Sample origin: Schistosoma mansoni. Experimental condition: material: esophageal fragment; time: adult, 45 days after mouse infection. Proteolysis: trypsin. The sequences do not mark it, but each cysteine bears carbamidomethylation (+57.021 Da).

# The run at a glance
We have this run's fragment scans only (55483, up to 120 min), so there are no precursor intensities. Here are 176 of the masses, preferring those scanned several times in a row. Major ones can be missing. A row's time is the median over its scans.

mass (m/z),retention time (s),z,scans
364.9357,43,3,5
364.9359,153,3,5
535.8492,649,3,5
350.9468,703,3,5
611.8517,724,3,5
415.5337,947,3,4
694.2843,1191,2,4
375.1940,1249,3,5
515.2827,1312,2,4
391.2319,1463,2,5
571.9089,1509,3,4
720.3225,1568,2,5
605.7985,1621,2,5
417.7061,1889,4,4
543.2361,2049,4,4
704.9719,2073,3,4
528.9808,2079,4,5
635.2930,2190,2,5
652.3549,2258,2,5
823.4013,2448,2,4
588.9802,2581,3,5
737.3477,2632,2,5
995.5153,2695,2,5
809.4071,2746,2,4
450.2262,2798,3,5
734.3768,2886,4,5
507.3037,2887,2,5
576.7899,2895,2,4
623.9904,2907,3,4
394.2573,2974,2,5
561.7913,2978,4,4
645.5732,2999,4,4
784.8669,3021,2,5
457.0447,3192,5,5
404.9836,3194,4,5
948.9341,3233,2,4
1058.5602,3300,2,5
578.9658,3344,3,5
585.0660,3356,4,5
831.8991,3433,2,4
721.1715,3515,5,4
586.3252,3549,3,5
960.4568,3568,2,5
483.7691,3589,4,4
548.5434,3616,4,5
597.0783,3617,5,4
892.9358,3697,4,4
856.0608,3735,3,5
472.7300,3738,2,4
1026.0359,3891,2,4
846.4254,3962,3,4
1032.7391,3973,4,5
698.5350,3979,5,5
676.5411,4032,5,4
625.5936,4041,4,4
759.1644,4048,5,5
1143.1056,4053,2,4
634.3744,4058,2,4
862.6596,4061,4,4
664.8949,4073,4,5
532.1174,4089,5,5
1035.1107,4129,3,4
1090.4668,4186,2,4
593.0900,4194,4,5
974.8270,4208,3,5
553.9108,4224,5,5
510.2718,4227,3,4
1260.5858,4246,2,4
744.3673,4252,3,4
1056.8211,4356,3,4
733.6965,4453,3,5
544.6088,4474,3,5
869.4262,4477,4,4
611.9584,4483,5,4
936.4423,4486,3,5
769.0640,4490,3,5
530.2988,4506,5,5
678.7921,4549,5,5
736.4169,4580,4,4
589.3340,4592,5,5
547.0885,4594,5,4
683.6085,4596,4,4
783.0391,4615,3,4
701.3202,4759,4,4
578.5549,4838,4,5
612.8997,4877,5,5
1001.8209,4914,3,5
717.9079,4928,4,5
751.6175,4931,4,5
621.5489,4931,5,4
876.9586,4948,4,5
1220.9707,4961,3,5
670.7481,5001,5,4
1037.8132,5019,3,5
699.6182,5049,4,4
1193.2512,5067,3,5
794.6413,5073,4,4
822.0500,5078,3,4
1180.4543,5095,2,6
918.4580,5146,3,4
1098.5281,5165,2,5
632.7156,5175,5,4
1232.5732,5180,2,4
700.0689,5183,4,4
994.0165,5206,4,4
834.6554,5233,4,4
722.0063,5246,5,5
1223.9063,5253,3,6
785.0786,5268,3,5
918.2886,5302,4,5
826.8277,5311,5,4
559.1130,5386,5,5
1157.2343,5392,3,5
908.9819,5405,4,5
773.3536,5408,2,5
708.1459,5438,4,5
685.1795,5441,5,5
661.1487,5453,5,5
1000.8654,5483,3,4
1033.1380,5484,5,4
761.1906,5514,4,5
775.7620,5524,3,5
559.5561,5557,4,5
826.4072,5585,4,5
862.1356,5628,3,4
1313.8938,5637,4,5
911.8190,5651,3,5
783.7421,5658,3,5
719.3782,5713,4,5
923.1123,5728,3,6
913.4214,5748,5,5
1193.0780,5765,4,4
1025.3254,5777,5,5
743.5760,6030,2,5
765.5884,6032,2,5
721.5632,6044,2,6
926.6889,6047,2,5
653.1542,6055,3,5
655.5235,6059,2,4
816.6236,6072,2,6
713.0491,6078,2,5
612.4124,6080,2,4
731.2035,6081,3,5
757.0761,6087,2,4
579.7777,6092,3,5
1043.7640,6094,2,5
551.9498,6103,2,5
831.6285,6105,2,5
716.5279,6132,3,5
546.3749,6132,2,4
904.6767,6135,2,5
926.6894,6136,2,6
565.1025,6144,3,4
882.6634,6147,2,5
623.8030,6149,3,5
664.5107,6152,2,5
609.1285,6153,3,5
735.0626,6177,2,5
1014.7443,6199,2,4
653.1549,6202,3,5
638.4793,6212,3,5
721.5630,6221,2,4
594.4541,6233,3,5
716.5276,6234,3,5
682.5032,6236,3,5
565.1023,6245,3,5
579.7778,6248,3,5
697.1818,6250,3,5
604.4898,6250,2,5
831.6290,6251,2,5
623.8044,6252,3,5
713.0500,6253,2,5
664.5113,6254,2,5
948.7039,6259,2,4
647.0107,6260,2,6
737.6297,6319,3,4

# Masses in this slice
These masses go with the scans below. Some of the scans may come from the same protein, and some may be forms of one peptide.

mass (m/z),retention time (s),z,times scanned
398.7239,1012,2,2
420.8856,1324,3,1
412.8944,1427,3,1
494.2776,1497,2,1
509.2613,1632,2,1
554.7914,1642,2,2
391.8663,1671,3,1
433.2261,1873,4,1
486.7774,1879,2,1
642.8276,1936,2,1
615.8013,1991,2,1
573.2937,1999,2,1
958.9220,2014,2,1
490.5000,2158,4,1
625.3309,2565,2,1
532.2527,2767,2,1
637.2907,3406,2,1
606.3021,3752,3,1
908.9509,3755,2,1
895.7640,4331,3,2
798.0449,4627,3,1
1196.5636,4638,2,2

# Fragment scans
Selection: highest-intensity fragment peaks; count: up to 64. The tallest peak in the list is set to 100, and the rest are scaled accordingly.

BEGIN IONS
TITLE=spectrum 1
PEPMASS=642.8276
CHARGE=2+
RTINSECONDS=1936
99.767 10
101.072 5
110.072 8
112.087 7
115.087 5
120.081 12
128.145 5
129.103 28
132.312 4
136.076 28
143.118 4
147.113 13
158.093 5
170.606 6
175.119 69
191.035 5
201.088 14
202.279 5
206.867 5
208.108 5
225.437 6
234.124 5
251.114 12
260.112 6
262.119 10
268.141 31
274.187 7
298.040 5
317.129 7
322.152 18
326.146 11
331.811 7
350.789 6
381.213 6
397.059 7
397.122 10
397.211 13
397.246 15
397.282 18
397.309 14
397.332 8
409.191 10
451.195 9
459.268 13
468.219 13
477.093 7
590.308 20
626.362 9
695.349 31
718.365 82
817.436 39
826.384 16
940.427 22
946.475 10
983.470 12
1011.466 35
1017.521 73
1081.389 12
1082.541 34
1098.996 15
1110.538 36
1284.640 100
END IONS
Matched peaks:
175.12 → y1 +R
274.19 → y2 +V
459.27 → y4 +NA
590.31 → y5 +M
718.37 → y6 +Q
817.44 → y7 +V
946.48 → y8 +E
1017.52 → y9 +A
268.14 → b2 +[Gln->pyro-Glu]-QR
468.22 → b4 +AE
695.35 → b6 +VQ
826.38 → b7 +M
940.43 → b8 +N
1011.47 → b9 +A
1110.54 → b10 +V
158.09 → y1-NH3
251.11 → b2-NH3
322.15 → b3-NH3
451.20 → b4-NH3
983.47 → a9
1082.54 → a10
1284.64 → parent
201.09 → AE internal
317.13 → MNA internal
101.07 → imm Q
112.09 → imm R-NH3
Interpretation: [Gln->pyro-Glu]-QRAEVQMNAVR (prob. 99%)

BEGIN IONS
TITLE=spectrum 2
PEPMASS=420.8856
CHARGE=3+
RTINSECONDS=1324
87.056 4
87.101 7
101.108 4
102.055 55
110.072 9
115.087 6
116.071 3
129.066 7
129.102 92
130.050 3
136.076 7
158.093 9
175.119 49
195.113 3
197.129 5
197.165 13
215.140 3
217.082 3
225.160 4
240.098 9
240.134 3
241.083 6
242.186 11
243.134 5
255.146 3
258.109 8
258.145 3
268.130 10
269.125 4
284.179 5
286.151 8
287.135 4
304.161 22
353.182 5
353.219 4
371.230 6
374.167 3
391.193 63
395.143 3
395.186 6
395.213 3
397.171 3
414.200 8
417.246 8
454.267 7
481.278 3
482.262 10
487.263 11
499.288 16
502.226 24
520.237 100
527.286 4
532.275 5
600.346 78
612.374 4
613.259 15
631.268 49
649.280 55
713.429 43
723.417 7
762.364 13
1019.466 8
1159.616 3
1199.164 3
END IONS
Matched peaks:
175.12 → y1 +R
304.16 → y2 +E
391.19 → y3 +S
520.24 → y4 +E
649.28 → y5 +E
762.36 → y6 +L
1019.47 → y8 +EQ
242.19 → b2 +LK
371.23 → b3 +E
499.29 → b4 +Q
612.37 → b5 +L
158.09 → y1-NH3
286.15 → y2-H2O
287.14 → y2-NH3
374.17 → y3-NH3
502.23 → y4-H2O
631.27 → y5-H2O
225.16 → b2-NH3
353.22 → b3-H2O
481.28 → b4-H2O
482.26 → b4-NH3
215.14 → LE-CO internal
217.08 → ES internal
240.10 → EQ-H2O internal
240.13 → KE-H2O internal
243.13 → LE internal
258.11 → EQ internal
258.15 → KE internal
101.11 → imm K
102.06 → imm E
Interpretation: LKEQLEESER (prob. 98%)

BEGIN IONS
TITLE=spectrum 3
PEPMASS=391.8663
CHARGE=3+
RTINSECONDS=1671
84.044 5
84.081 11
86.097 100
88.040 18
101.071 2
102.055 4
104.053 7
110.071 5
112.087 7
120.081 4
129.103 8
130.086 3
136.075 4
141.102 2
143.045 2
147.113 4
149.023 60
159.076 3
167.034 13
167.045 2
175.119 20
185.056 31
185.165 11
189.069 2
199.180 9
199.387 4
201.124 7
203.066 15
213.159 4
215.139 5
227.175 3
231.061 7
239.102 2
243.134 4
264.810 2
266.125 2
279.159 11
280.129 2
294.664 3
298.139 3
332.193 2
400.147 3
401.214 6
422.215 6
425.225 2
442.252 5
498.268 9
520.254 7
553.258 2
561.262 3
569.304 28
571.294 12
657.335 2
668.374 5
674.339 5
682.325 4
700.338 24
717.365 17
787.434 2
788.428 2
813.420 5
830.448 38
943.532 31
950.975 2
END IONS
Matched peaks:
175.12 → y1 +R
294.66 → y4++ +EQR
717.37 → y5 +E
830.45 → y6 +L
943.53 → y7 +L
231.06 → b2 +DD
442.25 → y3-NH3
571.29 → y4-NH3
700.34 → y5-NH3
813.42 → y6-NH3
88.04 → a1
203.07 → a2
199.18 → LL-CO internal
215.14 → LE-CO internal
227.18 → LL internal
243.13 → LE internal
84.04 → imm E-H2O
86.10 → imm L/I
101.07 → imm Q
102.06 → imm E
112.09 → imm R-NH3
Interpretation: DDLLEEQRR (prob. 99%)
Probably mixed in: IVAPPER, charge 2, m/z 391.23; its peaks: b2 213.16, y3 401.21, y4 498.27, y5 569.30, y6 668.37

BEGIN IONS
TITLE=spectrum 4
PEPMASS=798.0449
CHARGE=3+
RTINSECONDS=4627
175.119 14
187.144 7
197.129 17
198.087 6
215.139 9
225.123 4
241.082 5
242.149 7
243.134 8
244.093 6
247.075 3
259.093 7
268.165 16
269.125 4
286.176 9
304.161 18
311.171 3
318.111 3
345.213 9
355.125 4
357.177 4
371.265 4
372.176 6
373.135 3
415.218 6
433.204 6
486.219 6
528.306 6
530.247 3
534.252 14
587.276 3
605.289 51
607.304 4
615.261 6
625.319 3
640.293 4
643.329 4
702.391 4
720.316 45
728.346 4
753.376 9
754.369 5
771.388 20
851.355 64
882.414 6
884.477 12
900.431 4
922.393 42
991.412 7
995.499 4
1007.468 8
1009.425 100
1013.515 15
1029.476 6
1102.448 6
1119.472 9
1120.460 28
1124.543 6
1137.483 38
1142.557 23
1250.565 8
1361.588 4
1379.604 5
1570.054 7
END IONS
Matched peaks:
175.12 → y1 +R
304.16 → y2 +E
433.20 → y3 +E
534.25 → y4 +T
605.29 → y5 +A
720.32 → y6 +D
851.36 → y7 +M
922.39 → y8 +A
1009.43 → y9 +S
1137.48 → y10 +Q
1250.57 → y11 +I
1379.60 → y12 +E
215.14 → b2 +IT
286.18 → b3 +A
528.31 → b5 +LE
643.33 → b6 +D
771.39 → b7 +Q
884.48 → b8 +L
1013.52 → b9 +E
1142.56 → b10 +E
587.28 → y5-H2O
991.41 → y9-H2O
1119.47 → y10-H2O
1120.46 → y10-NH3
1361.59 → y12-H2O
197.13 → b2-H2O
268.17 → b3-H2O
625.32 → b6-H2O
753.38 → b7-H2O
754.37 → b7-NH3
995.50 → b9-H2O
1124.54 → b10-H2O
187.14 → a2
225.12 → LE-H2O internal
241.08 → EE-H2O internal
242.15 → QL internal
243.13 → LE internal
244.09 → DQ internal
247.08 → MD internal
259.09 → EE internal
318.11 → AMD internal
355.13 → EDQ-H2O internal
357.18 → DQL internal
372.18 → LEE internal
373.14 → EDQ internal
415.22 → TALE internal
486.22 → LEDQ internal
Interpretation: ITALEDQLEEIQSAMDATEER (prob. 99%)

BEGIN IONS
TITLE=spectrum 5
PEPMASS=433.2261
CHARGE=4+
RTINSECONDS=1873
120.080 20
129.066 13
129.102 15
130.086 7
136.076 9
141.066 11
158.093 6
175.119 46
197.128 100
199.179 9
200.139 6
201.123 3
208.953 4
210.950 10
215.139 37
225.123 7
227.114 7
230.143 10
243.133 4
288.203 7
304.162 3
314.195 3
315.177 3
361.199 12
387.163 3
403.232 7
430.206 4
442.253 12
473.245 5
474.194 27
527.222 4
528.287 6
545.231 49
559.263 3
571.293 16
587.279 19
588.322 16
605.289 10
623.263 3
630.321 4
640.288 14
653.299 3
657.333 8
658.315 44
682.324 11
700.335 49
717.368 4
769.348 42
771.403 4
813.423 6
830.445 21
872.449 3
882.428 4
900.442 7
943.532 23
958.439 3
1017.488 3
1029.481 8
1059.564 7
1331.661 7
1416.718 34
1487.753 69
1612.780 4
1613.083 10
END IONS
Relative to scan 3, this peptide measures about 556.30 Da heavier. Shared peaks include scan 3's y1, y5, y6 and y7.
Matched peaks:
175.12 → y1 +R
230.14 → y3++ +QR
588.32 → y4 +E
717.37 → y5 +E
830.45 → y6 +L
943.53 → y7 +L
1416.72 → y11
1487.75 → y12 +A
243.13 → b2 +EL
900.44 → b8
700.34 → b12++
158.09 → y1-NH3
314.20 → y2-NH3
442.25 → y3-NH3
571.29 → y4-NH3
813.42 → y6-NH3
225.12 → b2-H2O
769.35 → b7-H2O
882.43 → b8-H2O
215.14 → a2
872.45 → a8
315.18 → ASR internal
387.16 → RDD internal
430.21 → ASRD internal
474.19 → SRDD internal
Interpretation: ELASRDDLLEEQRR (prob. 99%)

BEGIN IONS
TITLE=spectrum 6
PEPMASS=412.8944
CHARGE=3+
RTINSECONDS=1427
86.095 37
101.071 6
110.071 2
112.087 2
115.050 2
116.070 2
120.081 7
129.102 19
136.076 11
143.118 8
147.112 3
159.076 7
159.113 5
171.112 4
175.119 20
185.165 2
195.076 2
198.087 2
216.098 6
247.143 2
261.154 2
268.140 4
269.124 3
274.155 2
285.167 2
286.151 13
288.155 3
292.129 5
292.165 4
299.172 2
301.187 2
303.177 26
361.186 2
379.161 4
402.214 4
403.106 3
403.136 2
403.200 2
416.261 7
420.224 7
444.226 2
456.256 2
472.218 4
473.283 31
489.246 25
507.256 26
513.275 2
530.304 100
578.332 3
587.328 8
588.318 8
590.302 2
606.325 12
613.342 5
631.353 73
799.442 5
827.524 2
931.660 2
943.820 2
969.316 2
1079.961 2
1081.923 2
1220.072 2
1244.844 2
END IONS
Matched peaks:
175.12 → y1 +R
303.18 → y2 +Q
416.26 → y3 +I
473.28 → y4 +G
530.30 → y5 +G
631.35 → y6 +T
292.17 → b2 +KY
420.22 → b3 +Q
507.26 → b4 +S
606.33 → b5 +V
285.17 → y2-H2O
286.15 → y2-NH3
456.26 → y4-NH3
513.28 → y5-NH3
613.34 → y6-H2O
799.44 → y8-H2O
274.16 → b2-H2O
402.21 → b3-H2O
403.20 → b3-NH3
489.25 → b4-H2O
588.32 → b5-H2O
578.33 → a5
115.05 → GG internal
143.12 → GI-CO internal
159.08 → TG internal
171.11 → GI internal
198.09 → QS-H2O internal
216.10 → QS internal
288.16 → SVT internal
292.13 → YQ internal
299.17 → GIQ internal
379.16 → YQS internal
86.10 → imm L/I
101.07 → imm Q
112.09 → imm R-NH3
136.08 → imm Y
Interpretation: KYQSVTGGIQR (prob. 99%)

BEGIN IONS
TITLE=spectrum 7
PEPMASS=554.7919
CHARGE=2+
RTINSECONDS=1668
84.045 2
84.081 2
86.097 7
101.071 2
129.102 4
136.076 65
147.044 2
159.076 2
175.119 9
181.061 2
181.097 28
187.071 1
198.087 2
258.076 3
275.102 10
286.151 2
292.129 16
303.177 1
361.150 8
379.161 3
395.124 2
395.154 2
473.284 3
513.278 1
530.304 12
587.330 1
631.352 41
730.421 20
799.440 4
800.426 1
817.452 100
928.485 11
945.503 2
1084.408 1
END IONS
Against scan 6, this peptide measures about 128.09 Da lighter. Recurring here: that scan's y1, y2, y4, y5 and y6. Moved by the same mass: scan 6's b3 to 292.13 (b2 here), b4 to 379.16 (b3 here).
Matched peaks:
175.12 → y1 +R
303.18 → y2 +Q
473.28 → y4 +GI
530.30 → y5 +G
631.35 → y6 +T
730.42 → y7 +V
817.45 → y8 +S
945.50 → y9 +Q
292.13 → b2 +YQ
379.16 → b3 +S
286.15 → y2-NH3
513.28 → y5-NH3
799.44 → y8-H2O
800.43 → y8-NH3
928.49 → y9-NH3
275.10 → b2-NH3
361.15 → b3-H2O
159.08 → TG internal
84.05 → imm Q-NH3
86.10 → imm L/I
101.07 → imm Q
136.08 → imm Y
Interpretation: YQSVTGGIQR (prob. 99%)

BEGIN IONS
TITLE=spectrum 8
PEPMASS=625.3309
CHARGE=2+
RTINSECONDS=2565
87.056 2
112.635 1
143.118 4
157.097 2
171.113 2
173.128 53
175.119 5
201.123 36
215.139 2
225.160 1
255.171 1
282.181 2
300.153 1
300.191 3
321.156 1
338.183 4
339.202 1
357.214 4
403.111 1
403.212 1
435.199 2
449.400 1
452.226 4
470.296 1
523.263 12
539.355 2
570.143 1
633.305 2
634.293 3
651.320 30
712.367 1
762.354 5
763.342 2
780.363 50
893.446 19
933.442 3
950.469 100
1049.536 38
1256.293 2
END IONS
Matched peaks:
175.12 → y1 +R
338.18 → y2 +Y
452.23 → y3 +N
523.26 → y4 +A
651.32 → y5 +Q
780.36 → y6 +E
893.45 → y7 +L
950.47 → y8 +G
1049.54 → y9 +V
201.12 → b2 +SL
300.19 → b3 +V
357.21 → b4 +G
470.30 → b5 +L
321.16 → y2-NH3
435.20 → y3-NH3
634.29 → y5-NH3
762.35 → y6-H2O
763.34 → y6-NH3
933.44 → y8-NH3
282.18 → b3-H2O
339.20 → b4-H2O
173.13 → a2
143.12 → GL-CO internal
157.10 → VG internal
171.11 → GL internal
300.15 → GLE internal
87.06 → imm N
Interpretation: SLVGLEQANYR (prob. 99%)

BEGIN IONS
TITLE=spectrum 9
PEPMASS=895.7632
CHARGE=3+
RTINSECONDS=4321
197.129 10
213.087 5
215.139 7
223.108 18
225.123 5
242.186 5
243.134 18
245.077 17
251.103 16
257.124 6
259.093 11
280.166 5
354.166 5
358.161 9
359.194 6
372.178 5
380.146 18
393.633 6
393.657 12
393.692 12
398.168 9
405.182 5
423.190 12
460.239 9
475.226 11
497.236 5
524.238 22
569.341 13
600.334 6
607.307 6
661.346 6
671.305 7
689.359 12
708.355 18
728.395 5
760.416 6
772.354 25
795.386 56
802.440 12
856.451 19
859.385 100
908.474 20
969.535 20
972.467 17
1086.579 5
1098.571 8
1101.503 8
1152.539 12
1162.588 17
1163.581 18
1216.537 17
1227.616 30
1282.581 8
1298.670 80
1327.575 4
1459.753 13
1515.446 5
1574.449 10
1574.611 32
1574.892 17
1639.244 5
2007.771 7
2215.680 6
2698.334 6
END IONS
Matched peaks:
423.19 → y3 +M[Oxidation]EK
524.24 → y4 +T
671.31 → y5 +F
772.35 → y6 +T
859.39 → y7 +S
972.47 → y8 +I
1101.50 → y9 +E
1216.54 → y10 +D
242.19 → b2 +LK
600.33 → b5 +ETQ
728.40 → b6 +Q
856.45 → b7 +Q
969.54 → b8 +I
1098.57 → b9 +E
1227.62 → b10 +E
359.19 → y3-CH4SO
405.18 → y3-H2O
460.24 → y4-CH4SO
607.31 → y5-CH4SO
708.36 → y6-CH4SO
795.39 → y7-CH4SO
908.47 → y8-CH4SO
1152.54 → y10-CH4SO
1327.58 → y11-H2O
354.17 → IEE-H2O internal
358.16 → LED internal
372.18 → IEE internal
Interpretation: LKETQQQIEELEDEISTFTM[Oxidation]EK (prob. 99%)

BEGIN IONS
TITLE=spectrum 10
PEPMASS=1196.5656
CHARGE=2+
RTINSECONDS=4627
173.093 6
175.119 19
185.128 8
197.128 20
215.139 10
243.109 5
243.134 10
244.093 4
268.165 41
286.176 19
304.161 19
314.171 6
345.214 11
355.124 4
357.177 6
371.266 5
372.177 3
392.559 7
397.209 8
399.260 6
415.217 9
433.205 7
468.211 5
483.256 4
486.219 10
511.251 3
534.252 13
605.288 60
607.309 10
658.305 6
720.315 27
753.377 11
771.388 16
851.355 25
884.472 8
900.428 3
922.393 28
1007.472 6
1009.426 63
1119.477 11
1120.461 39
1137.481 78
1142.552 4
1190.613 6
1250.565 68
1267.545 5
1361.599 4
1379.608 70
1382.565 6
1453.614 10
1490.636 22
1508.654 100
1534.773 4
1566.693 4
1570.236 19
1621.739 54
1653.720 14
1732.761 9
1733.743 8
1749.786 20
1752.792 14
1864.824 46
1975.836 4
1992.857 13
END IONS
Same neutral mass as scan 4, in a different charge state and at about the same time. Recurring here: scan 4's y5, y6, y7, y8, y9, y10, y11 and y12.
Matched peaks:
175.12 → y1 +R
304.16 → y2 +E
433.21 → y3 +E
534.25 → y4 +T
605.29 → y5 +A
720.32 → y6 +D
851.36 → y7 +M
922.39 → y8 +A
1009.43 → y9 +S
1137.48 → y10 +Q
1250.57 → y11 +I
1379.61 → y12 +E
1508.65 → y13 +E
1621.74 → y14 +L
1749.79 → y15 +Q
1864.82 → y16 +D
215.14 → b2 +IT
286.18 → b3 +A
399.26 → b4 +L
771.39 → b7 +EDQ
884.47 → b8 +L
1142.55 → b10 +EE
1119.48 → y10-H2O
1120.46 → y10-NH3
1361.60 → y12-H2O
1490.64 → y13-H2O
1732.76 → y15-NH3
1975.84 → y17-H2O
197.13 → b2-H2O
268.17 → b3-H2O
753.38 → b7-H2O
371.27 → a4
173.09 → TA internal
185.13 → AL internal
243.13 → LE internal
244.09 → DQ internal
314.17 → ALE internal
357.18 → DQL internal
372.18 → LEE internal
415.22 → TALE internal
486.22 → LEDQ internal
Interpretation: ITALEDQLEEIQSAMDATEER (prob. 99%)

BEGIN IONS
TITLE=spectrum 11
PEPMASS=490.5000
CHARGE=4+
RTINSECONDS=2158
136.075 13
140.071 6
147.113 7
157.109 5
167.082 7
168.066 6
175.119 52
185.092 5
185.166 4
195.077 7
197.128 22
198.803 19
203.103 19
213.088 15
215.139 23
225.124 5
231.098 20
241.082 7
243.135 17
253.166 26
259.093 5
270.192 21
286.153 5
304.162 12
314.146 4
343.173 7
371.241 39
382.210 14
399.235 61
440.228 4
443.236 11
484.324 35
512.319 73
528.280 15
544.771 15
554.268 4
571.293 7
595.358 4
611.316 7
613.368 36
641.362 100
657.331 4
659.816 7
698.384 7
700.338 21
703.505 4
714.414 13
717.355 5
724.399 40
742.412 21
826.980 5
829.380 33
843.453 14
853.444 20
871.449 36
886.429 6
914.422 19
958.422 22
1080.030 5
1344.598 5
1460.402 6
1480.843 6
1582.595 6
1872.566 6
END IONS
Matched peaks:
175.12 → y1 +R
304.16 → y2 +E
544.77 → y8++
659.82 → y10++ +TE
270.19 → b2 +IR
399.24 → b3 +E
512.32 → b4 +L
641.36 → b5 +E
742.41 → b6 +T
871.45 → b7 +E
157.11 → y1-H2O
286.15 → y2-H2O
443.24 → y3-NH3
571.29 → y4-NH3
700.34 → y5-NH3
829.38 → y6-NH3
958.42 → y7-NH3
253.17 → b2-NH3
382.21 → b3-NH3
724.40 → b6-H2O
853.44 → b7-H2O
371.24 → a3
484.32 → a4
613.37 → a5
714.41 → a6
843.45 → a7
203.10 → ET-CO internal
213.09 → ET-H2O internal
215.14 → EL-CO internal
225.12 → EL-H2O internal
231.10 → ET internal
241.08 → EE-H2O internal
243.14 → EL internal
259.09 → EE internal
528.28 → RELE internal
Interpretation: IRELETELEEEQRER (prob. 99%)

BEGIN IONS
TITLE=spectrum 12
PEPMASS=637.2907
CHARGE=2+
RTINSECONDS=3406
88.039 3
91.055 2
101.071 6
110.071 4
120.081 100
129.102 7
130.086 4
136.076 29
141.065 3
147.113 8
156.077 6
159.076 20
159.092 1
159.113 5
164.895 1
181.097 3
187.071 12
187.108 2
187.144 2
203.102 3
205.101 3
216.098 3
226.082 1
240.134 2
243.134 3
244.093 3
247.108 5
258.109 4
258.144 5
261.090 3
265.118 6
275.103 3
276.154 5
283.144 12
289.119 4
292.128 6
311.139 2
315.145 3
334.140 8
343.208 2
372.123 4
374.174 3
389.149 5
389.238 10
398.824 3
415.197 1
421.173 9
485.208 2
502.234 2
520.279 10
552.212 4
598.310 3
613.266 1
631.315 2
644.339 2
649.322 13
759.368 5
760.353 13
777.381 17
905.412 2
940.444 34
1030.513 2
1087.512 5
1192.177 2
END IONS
Matched peaks:
147.11 → y1 +K
276.15 → y2 +E
389.24 → y3 +L
520.28 → y4 +M
649.32 → y5 +E
777.38 → y6 +Q
940.44 → y7 +Y
1087.51 → y8 +F
187.07 → b2 +DA
334.14 → b3 +F
129.10 → y1-H2O
130.09 → y1-NH3
258.14 → y2-H2O
631.32 → y5-H2O
759.37 → y6-H2O
760.35 → y6-NH3
88.04 → a1
159.08 → a2
243.13 → LE internal
258.11 → QE internal
261.09 → EM internal
283.14 → FY-CO internal
292.13 → YQ internal
311.14 → FY internal
374.17 → EML internal
389.15 → QEM internal
421.17 → YQE internal
502.23 → QEML internal
552.21 → YQEM internal
101.07 → imm Q
120.08 → imm F
136.08 → imm Y
Interpretation: DAFYQEMLEK (prob. 99%)

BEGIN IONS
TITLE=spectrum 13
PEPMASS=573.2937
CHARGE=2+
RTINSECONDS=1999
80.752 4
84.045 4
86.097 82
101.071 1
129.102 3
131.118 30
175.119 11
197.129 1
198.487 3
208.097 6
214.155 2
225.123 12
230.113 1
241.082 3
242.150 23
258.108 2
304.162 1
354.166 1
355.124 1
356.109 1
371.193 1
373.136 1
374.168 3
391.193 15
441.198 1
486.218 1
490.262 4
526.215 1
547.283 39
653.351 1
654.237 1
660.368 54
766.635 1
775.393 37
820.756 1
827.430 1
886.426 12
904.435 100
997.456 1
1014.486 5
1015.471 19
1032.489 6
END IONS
Matched peaks:
175.12 → y1 +R
304.16 → y2 +E
391.19 → y3 +S
490.26 → y4 +V
547.28 → y5 +G
660.37 → y6 +L
775.39 → y7 +D
904.44 → y8 +E
1032.49 → y9 +Q
242.15 → b2 +LQ
371.19 → b3 +E
486.22 → b4 +D
374.17 → y3-NH3
886.43 → y8-H2O
1014.49 → y9-H2O
1015.47 → y9-NH3
225.12 → b2-NH3
354.17 → b3-NH3
214.16 → a2
230.11 → QE-CO internal
258.11 → QE internal
355.12 → QED-H2O internal
373.14 → QED internal
84.05 → imm E-H2O
86.10 → imm L/I
101.07 → imm Q
Interpretation: LQEDLGVSER (prob. 99%)

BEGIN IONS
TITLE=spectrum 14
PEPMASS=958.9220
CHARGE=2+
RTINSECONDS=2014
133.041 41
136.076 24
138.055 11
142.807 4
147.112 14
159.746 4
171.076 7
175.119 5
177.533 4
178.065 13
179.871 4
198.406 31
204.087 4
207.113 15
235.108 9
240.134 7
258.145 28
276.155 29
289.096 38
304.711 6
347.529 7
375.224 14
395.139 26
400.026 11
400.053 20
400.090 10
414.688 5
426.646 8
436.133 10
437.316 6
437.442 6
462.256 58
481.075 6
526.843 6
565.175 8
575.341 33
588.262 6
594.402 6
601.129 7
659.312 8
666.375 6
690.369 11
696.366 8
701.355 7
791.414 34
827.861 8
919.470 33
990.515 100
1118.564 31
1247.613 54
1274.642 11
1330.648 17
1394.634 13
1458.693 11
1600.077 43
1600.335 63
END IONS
Matched peaks:
147.11 → y1 +K
276.16 → y2 +E
375.22 → y3 +V
462.26 → y4 +S
575.34 → y5 +L
690.37 → y6 +D
791.41 → y7 +T
919.47 → y8 +Q
990.52 → y9 +A
1118.56 → y10 +Q
1247.61 → y11 +E
1394.63 → y12 +M[Oxidation]
235.11 → b2 +AY
395.14 → b3 +C
258.15 → y2-H2O
1330.65 → y12-CH4SO
207.11 → a2
289.10 → CQ internal
436.13 → CQM[Oxidation] internal
565.18 → CQM[Oxidation]E internal
133.04 → imm C(cam)
136.08 → imm Y
Interpretation: AYCQM[Oxidation]EQAQTDLSVEK (prob. 99%)

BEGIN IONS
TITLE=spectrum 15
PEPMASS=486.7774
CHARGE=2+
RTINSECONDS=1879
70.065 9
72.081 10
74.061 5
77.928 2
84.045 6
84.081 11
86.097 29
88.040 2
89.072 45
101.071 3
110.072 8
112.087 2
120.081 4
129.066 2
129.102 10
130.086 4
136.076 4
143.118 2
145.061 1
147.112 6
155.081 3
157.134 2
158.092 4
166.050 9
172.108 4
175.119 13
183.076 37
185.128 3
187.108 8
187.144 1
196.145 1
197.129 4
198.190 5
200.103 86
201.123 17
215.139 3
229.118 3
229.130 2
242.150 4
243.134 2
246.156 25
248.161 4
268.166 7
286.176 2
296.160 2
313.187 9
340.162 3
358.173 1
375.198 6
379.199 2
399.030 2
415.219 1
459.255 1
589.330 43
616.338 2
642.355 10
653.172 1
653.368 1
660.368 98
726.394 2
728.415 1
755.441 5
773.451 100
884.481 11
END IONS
Matched peaks:
175.12 → y1 +R
246.16 → y2 +A
375.20 → y3 +E
589.33 → y5 +TL
660.37 → y6 +A
773.45 → y7 +I
200.10 → b2 +AQ
313.19 → b3 +I
158.09 → y1-NH3
229.13 → y2-NH3
358.17 → y3-NH3
642.36 → y6-H2O
755.44 → y7-H2O
884.48 → y8-NH3
183.08 → b2-NH3
296.16 → b3-NH3
172.11 → a2
157.13 → IA-CO internal
185.13 → IA internal
187.14 → TL-CO internal
197.13 → TL-H2O internal
215.14 → TL internal
242.15 → QI internal
243.13 → LE internal
268.17 → IAT-H2O internal
286.18 → IAT internal
415.22 → ATLE internal
74.06 → imm T
84.05 → imm E-H2O
86.10 → imm L/I
101.07 → imm Q
112.09 → imm R-NH3
Interpretation: AQIATLEAR (prob. 99%)

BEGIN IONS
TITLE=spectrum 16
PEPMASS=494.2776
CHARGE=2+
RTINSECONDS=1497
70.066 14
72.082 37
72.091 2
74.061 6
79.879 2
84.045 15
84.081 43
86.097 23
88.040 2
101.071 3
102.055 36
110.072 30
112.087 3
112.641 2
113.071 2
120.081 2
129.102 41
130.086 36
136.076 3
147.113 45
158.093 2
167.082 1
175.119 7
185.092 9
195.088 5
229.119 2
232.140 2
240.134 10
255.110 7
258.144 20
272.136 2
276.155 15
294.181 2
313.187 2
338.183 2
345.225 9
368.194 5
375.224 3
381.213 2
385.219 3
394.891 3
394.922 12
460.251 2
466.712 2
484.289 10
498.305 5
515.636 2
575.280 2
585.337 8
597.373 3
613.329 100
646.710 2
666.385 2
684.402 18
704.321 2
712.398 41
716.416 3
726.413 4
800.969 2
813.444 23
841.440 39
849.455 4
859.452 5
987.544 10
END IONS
Matched peaks:
147.11 → y1 +K
276.16 → y2 +E
375.22 → y3 +V
716.42 → y6 +LVE
272.14 → b2 +DR
385.22 → b3 +L
484.29 → b4 +V
613.33 → b5 +E
712.40 → b6 +V
841.44 → b7 +E
129.10 → y1-H2O
130.09 → y1-NH3
258.14 → y2-H2O
255.11 → b2-NH3
368.19 → b3-NH3
88.04 → a1
585.34 → a5
684.40 → a6
813.44 → a7
987.54 → parent
229.12 → VE internal
498.31 → RLVE internal
72.08 → imm V
84.05 → imm E-H2O
84.08 → imm K-NH3
86.10 → imm L/I
102.06 → imm E
112.09 → imm R-NH3
Interpretation: DRLVEVEK (prob. 99%)

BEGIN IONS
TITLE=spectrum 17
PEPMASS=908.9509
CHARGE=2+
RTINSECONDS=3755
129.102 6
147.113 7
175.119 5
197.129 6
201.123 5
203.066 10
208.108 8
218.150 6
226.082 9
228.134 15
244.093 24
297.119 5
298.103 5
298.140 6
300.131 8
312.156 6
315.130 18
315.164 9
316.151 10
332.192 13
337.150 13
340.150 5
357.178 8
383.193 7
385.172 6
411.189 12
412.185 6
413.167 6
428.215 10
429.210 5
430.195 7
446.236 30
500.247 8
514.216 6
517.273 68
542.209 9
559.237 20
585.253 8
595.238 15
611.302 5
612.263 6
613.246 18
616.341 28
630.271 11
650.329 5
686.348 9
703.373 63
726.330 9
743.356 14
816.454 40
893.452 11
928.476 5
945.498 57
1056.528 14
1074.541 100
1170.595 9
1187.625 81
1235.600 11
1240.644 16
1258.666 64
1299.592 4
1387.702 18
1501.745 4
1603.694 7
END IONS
Matched peaks:
147.11 → y1 +K
218.15 → y2 +A
332.19 → y3 +N
446.24 → y4 +N
517.27 → y5 +A
616.34 → y6 +V
703.37 → y7 +S
816.45 → y8 +L
945.50 → y9 +E
1074.54 → y10 +E
1187.63 → y11 +L
1258.67 → y12 +A
1387.70 → y13 +E
1501.75 → y14 +N
203.07 → b2 +SD
316.15 → b3 +L
430.20 → b4 +N
559.24 → b5 +E
630.27 → b6 +A
743.36 → b7 +L
129.10 → y1-H2O
201.12 → y2-NH3
315.16 → y3-NH3
429.21 → y4-NH3
500.25 → y5-NH3
686.35 → y7-NH3
928.48 → y9-NH3
1056.53 → y10-H2O
1170.60 → y11-NH3
1240.64 → y12-H2O
298.14 → b3-H2O
412.19 → b4-H2O
413.17 → b4-NH3
542.21 → b5-NH3
612.26 → b6-H2O
613.25 → b6-NH3
726.33 → b7-NH3
226.08 → NE-H2O internal
228.13 → LN internal
244.09 → NE internal
297.12 → NEA-H2O internal
300.13 → ANN internal
315.13 → NEA internal
357.18 → LNE internal
428.22 → LNEA internal
Interpretation: SDLNEALEELSVANNAK (prob. 99%)

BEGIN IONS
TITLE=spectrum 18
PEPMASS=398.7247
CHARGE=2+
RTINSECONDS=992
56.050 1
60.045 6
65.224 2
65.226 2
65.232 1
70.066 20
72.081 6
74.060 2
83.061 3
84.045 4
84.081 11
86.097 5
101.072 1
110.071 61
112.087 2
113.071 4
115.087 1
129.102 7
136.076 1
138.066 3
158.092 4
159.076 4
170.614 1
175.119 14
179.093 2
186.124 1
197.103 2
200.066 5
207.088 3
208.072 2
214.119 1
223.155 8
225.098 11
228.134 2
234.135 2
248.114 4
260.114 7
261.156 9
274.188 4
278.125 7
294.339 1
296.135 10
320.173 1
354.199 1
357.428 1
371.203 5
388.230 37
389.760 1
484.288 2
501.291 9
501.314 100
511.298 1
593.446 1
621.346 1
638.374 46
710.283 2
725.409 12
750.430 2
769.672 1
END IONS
Matched peaks:
175.12 → y1 +R
274.19 → y2 +V
388.23 → y3 +N
501.31 → y4 +L
638.37 → y5 +H
725.41 → y6 +S
159.08 → b2 +AS
296.14 → b3 +H
158.09 → y1-NH3
371.20 → y3-NH3
484.29 → y4-NH3
621.35 → y5-NH3
354.20 → y6-H2O++
278.13 → b3-H2O
186.12 → NV-CO internal
197.10 → SH-CO internal
207.09 → SH-H2O internal
214.12 → NV internal
225.10 → SH internal
228.13 → LN internal
60.05 → imm S
72.08 → imm V
86.10 → imm L/I
110.07 → imm H
112.09 → imm R-NH3
Interpretation: ASHLNVR (prob. 99%)

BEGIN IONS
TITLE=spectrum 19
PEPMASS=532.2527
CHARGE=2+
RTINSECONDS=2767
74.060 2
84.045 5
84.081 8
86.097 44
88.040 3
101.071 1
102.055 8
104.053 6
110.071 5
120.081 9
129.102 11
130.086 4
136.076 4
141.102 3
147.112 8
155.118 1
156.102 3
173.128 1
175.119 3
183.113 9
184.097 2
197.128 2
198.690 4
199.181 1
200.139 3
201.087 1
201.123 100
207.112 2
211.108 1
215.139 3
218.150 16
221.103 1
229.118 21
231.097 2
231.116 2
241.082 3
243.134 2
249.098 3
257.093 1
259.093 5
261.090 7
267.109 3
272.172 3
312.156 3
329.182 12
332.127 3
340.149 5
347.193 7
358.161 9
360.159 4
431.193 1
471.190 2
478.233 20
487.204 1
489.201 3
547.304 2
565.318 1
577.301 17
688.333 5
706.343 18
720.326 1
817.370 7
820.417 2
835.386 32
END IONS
Matched peaks:
147.11 → y1 +K
218.15 → y2 +A
347.19 → y3 +E
478.23 → y4 +M
577.30 → y5 +V
706.34 → y6 +E
835.39 → y7 +E
229.12 → b2 +DL
358.16 → b3 +E
487.20 → b4 +E
129.10 → y1-H2O
130.09 → y1-NH3
200.14 → y2-H2O
329.18 → y3-H2O
688.33 → y6-H2O
817.37 → y7-H2O
211.11 → b2-H2O
340.15 → b3-H2O
88.04 → a1
201.12 → a2
201.09 → EA internal
215.14 → LE-CO internal
231.10 → EE-CO internal
231.12 → VM internal
241.08 → EE-H2O internal
243.13 → LE internal
259.09 → EE internal
261.09 → ME internal
332.13 → MEA internal
360.16 → EVM internal
431.19 → VMEA internal
489.20 → EEVM internal
84.05 → imm E-H2O
84.08 → imm K-NH3
86.10 → imm L/I
102.06 → imm E
104.05 → imm M
Interpretation: DLEEVMEAK (prob. 99%)

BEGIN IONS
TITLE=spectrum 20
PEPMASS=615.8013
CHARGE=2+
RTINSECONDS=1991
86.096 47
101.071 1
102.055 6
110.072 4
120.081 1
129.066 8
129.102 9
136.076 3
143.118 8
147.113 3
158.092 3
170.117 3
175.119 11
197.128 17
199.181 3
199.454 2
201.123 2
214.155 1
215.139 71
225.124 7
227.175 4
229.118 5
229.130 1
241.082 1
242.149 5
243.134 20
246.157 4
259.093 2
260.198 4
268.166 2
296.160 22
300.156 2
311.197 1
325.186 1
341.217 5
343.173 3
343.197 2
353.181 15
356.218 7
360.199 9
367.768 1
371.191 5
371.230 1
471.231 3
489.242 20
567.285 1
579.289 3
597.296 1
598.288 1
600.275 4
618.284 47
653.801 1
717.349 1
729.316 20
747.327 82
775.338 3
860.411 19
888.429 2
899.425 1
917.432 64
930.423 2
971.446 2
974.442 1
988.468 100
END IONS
Matched peaks:
175.12 → y1 +R
246.16 → y2 +A
360.20 → y3 +N
489.24 → y4 +E
618.28 → y5 +E
747.33 → y6 +E
860.41 → y7 +L
917.43 → y8 +G
988.47 → y9 +A
243.13 → b2 +EI
371.19 → b4 +AG
158.09 → y1-NH3
229.13 → y2-NH3
343.17 → y3-NH3
471.23 → y4-H2O
600.28 → y5-H2O
729.32 → y6-H2O
899.43 → y8-H2O
971.45 → y9-NH3
225.12 → b2-H2O
296.16 → b3-H2O
353.18 → b4-H2O
102.06 → a1
215.14 → a2
343.20 → a4
101.07 → AG-CO internal
129.07 → AG internal
241.08 → EE-H2O internal
242.15 → IAG internal
259.09 → EE internal
300.16 → GLE internal
86.10 → imm L/I
Interpretation: EIAGLEEENAR (prob. 99%)

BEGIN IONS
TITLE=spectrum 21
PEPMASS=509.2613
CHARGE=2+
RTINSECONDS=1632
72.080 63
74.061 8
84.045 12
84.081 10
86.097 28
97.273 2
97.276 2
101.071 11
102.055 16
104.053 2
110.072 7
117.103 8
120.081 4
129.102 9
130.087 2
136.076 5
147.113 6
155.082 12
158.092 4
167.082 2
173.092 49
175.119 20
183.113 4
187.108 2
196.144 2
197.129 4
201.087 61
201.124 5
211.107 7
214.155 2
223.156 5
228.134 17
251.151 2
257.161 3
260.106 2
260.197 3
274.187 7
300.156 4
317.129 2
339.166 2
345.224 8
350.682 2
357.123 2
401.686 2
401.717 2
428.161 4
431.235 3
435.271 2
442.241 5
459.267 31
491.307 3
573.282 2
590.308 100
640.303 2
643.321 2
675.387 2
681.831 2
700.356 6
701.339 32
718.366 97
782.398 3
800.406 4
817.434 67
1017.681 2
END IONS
Against scan 1, the neutral mass is about 267.13 Da lighter. The peaks in common include scan 1's y1, y2, y4, y5, y6 and y7. Shifted by that mass: scan 1's b4 to 201.09 (b2 here).
Matched peaks:
175.12 → y1 +R
274.19 → y2 +V
345.22 → y3 +A
459.27 → y4 +N
590.31 → y5 +M
718.37 → y6 +Q
817.43 → y7 +V
201.09 → b2 +AE
300.16 → b3 +V
158.09 → y1-NH3
257.16 → y2-NH3
442.24 → y4-NH3
573.28 → y5-NH3
701.34 → y6-NH3
800.41 → y7-NH3
173.09 → a2
228.13 → VQ internal
260.11 → QM internal
317.13 → MNA internal
72.08 → imm V
84.05 → imm E-H2O
101.07 → imm Q
102.06 → imm E
104.05 → imm M
Interpretation: AEVQMNAVR (prob. 99%)

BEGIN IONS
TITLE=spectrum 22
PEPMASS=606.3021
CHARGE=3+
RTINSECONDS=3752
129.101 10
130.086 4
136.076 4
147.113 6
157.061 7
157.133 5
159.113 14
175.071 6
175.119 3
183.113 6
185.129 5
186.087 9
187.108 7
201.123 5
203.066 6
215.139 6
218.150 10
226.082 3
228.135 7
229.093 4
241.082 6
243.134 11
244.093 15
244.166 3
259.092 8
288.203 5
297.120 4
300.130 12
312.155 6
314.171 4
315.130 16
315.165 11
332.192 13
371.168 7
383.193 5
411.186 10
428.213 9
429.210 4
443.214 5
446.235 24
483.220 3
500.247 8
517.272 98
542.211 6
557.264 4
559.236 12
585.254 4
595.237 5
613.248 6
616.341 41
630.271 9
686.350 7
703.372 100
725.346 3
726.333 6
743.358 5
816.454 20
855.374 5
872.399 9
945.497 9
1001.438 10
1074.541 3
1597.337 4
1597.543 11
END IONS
The same neutral mass as scan 17, at another charge and at about the same time. Recurring here: scan 17's y3, y4, y5, y6, y7, y8, y9 and y10.
Matched peaks:
147.11 → y1 +K
218.15 → y2 +A
332.19 → y3 +N
446.24 → y4 +N
517.27 → y5 +A
616.34 → y6 +V
703.37 → y7 +S
816.45 → y8 +L
945.50 → y9 +E
1074.54 → y10 +E
203.07 → b2 +SD
559.24 → b5 +LNE
630.27 → b6 +A
743.36 → b7 +L
872.40 → b8 +E
1001.44 → b9 +E
129.10 → y1-H2O
130.09 → y1-NH3
201.12 → y2-NH3
315.17 → y3-NH3
429.21 → y4-NH3
500.25 → y5-NH3
686.35 → y7-NH3
542.21 → b5-NH3
613.25 → b6-NH3
725.35 → b7-H2O
726.33 → b7-NH3
855.37 → b8-NH3
175.07 → a2
157.13 → AL-CO internal
159.11 → SV-CO internal
185.13 → AL internal
186.09 → AN internal
187.11 → SV internal
215.14 → LE-CO internal
226.08 → NE-H2O internal
228.14 → LN internal
229.09 → NN internal
241.08 → EE-H2O internal
243.13 → LE internal
244.09 → NE internal
259.09 → EE internal
297.12 → NEA-H2O internal
300.13 → ANN internal
314.17 → EAL internal
315.13 → NEA internal
371.17 → ANNA internal
428.21 → LNEA internal
443.21 → EALE internal
Interpretation: SDLNEALEELSVANNAK (prob. 99%)

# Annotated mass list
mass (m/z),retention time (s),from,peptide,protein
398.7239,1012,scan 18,ASHLNVR,Paramyosin (A0A3Q0KFC9)
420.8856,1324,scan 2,LKEQLEESER,Paramyosin (A0A3Q0KFC9)
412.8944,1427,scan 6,KYQSVTGGIQR,Paramyosin (A0A3Q0KFC9)
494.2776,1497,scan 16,DRLVEVEK,Paramyosin (A0A3Q0KFC9)
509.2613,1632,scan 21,AEVQMNAVR,Paramyosin (A0A3Q0KFC9)
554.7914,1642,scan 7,YQSVTGGIQR,Paramyosin (A0A3Q0KFC9)
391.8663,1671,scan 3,DDLLEEQRR,Paramyosin (A0A3Q0KFC9)
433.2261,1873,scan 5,ELASRDDLLEEQRR,Paramyosin (A0A3Q0KFC9)
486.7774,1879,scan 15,AQIATLEAR,Paramyosin (A0A3Q0KFC9)
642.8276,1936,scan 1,[Gln->pyro-Glu]-QRAEVQMNAVR,Paramyosin (A0A3Q0KFC9)
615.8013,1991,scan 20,EIAGLEEENAR,Paramyosin (A0A3Q0KFC9)
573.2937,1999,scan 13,LQEDLGVSER,Paramyosin (A0A3Q0KFC9)
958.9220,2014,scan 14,AYCQM[Oxidation]EQAQTDLSVEK,Paramyosin (A0A3Q0KFC9)
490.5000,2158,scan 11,IRELETELEEEQRER,Paramyosin (A0A3Q0KFC9)
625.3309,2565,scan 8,SLVGLEQANYR,Paramyosin (A0A3Q0KFC9)
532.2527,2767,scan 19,DLEEVMEAK,Paramyosin (A0A3Q0KFC9)
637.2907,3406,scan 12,DAFYQEMLEK,Paramyosin (A0A3Q0KFC9)
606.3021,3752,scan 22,SDLNEALEELSVANNAK,Paramyosin (A0A3Q0KFC9)
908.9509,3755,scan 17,SDLNEALEELSVANNAK,Paramyosin (A0A3Q0KFC9)
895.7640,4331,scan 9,LKETQQQIEELEDEISTFTM[Oxidation]EK,Paramyosin (A0A3Q0KFC9)
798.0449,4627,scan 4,ITALEDQLEEIQSAMDATEER,Paramyosin (A0A3Q0KFC9)
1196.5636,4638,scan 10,ITALEDQLEEIQSAMDATEER,Paramyosin (A0A3Q0KFC9)

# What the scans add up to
- Scans 1, 2, 3, 4, 5, 6, 7, 8, 9, 10, 11, 12, 13, 14, 15, 16, 17, 18, 19, 20, 21 and 22: 20 peptides of Paramyosin (A0A3Q0KFC9). These scans cover residues 1477-1486, 1500-1509, 1531-1541, 1546-1578, 1584-1597, 1603-1624, 1654-1664, 1697-1706, 1713-1729, 1743-1763, 1767-1782, 1804-1811, 1819-1827, 1890-1900 and 1911-1919 of its 1994 residues.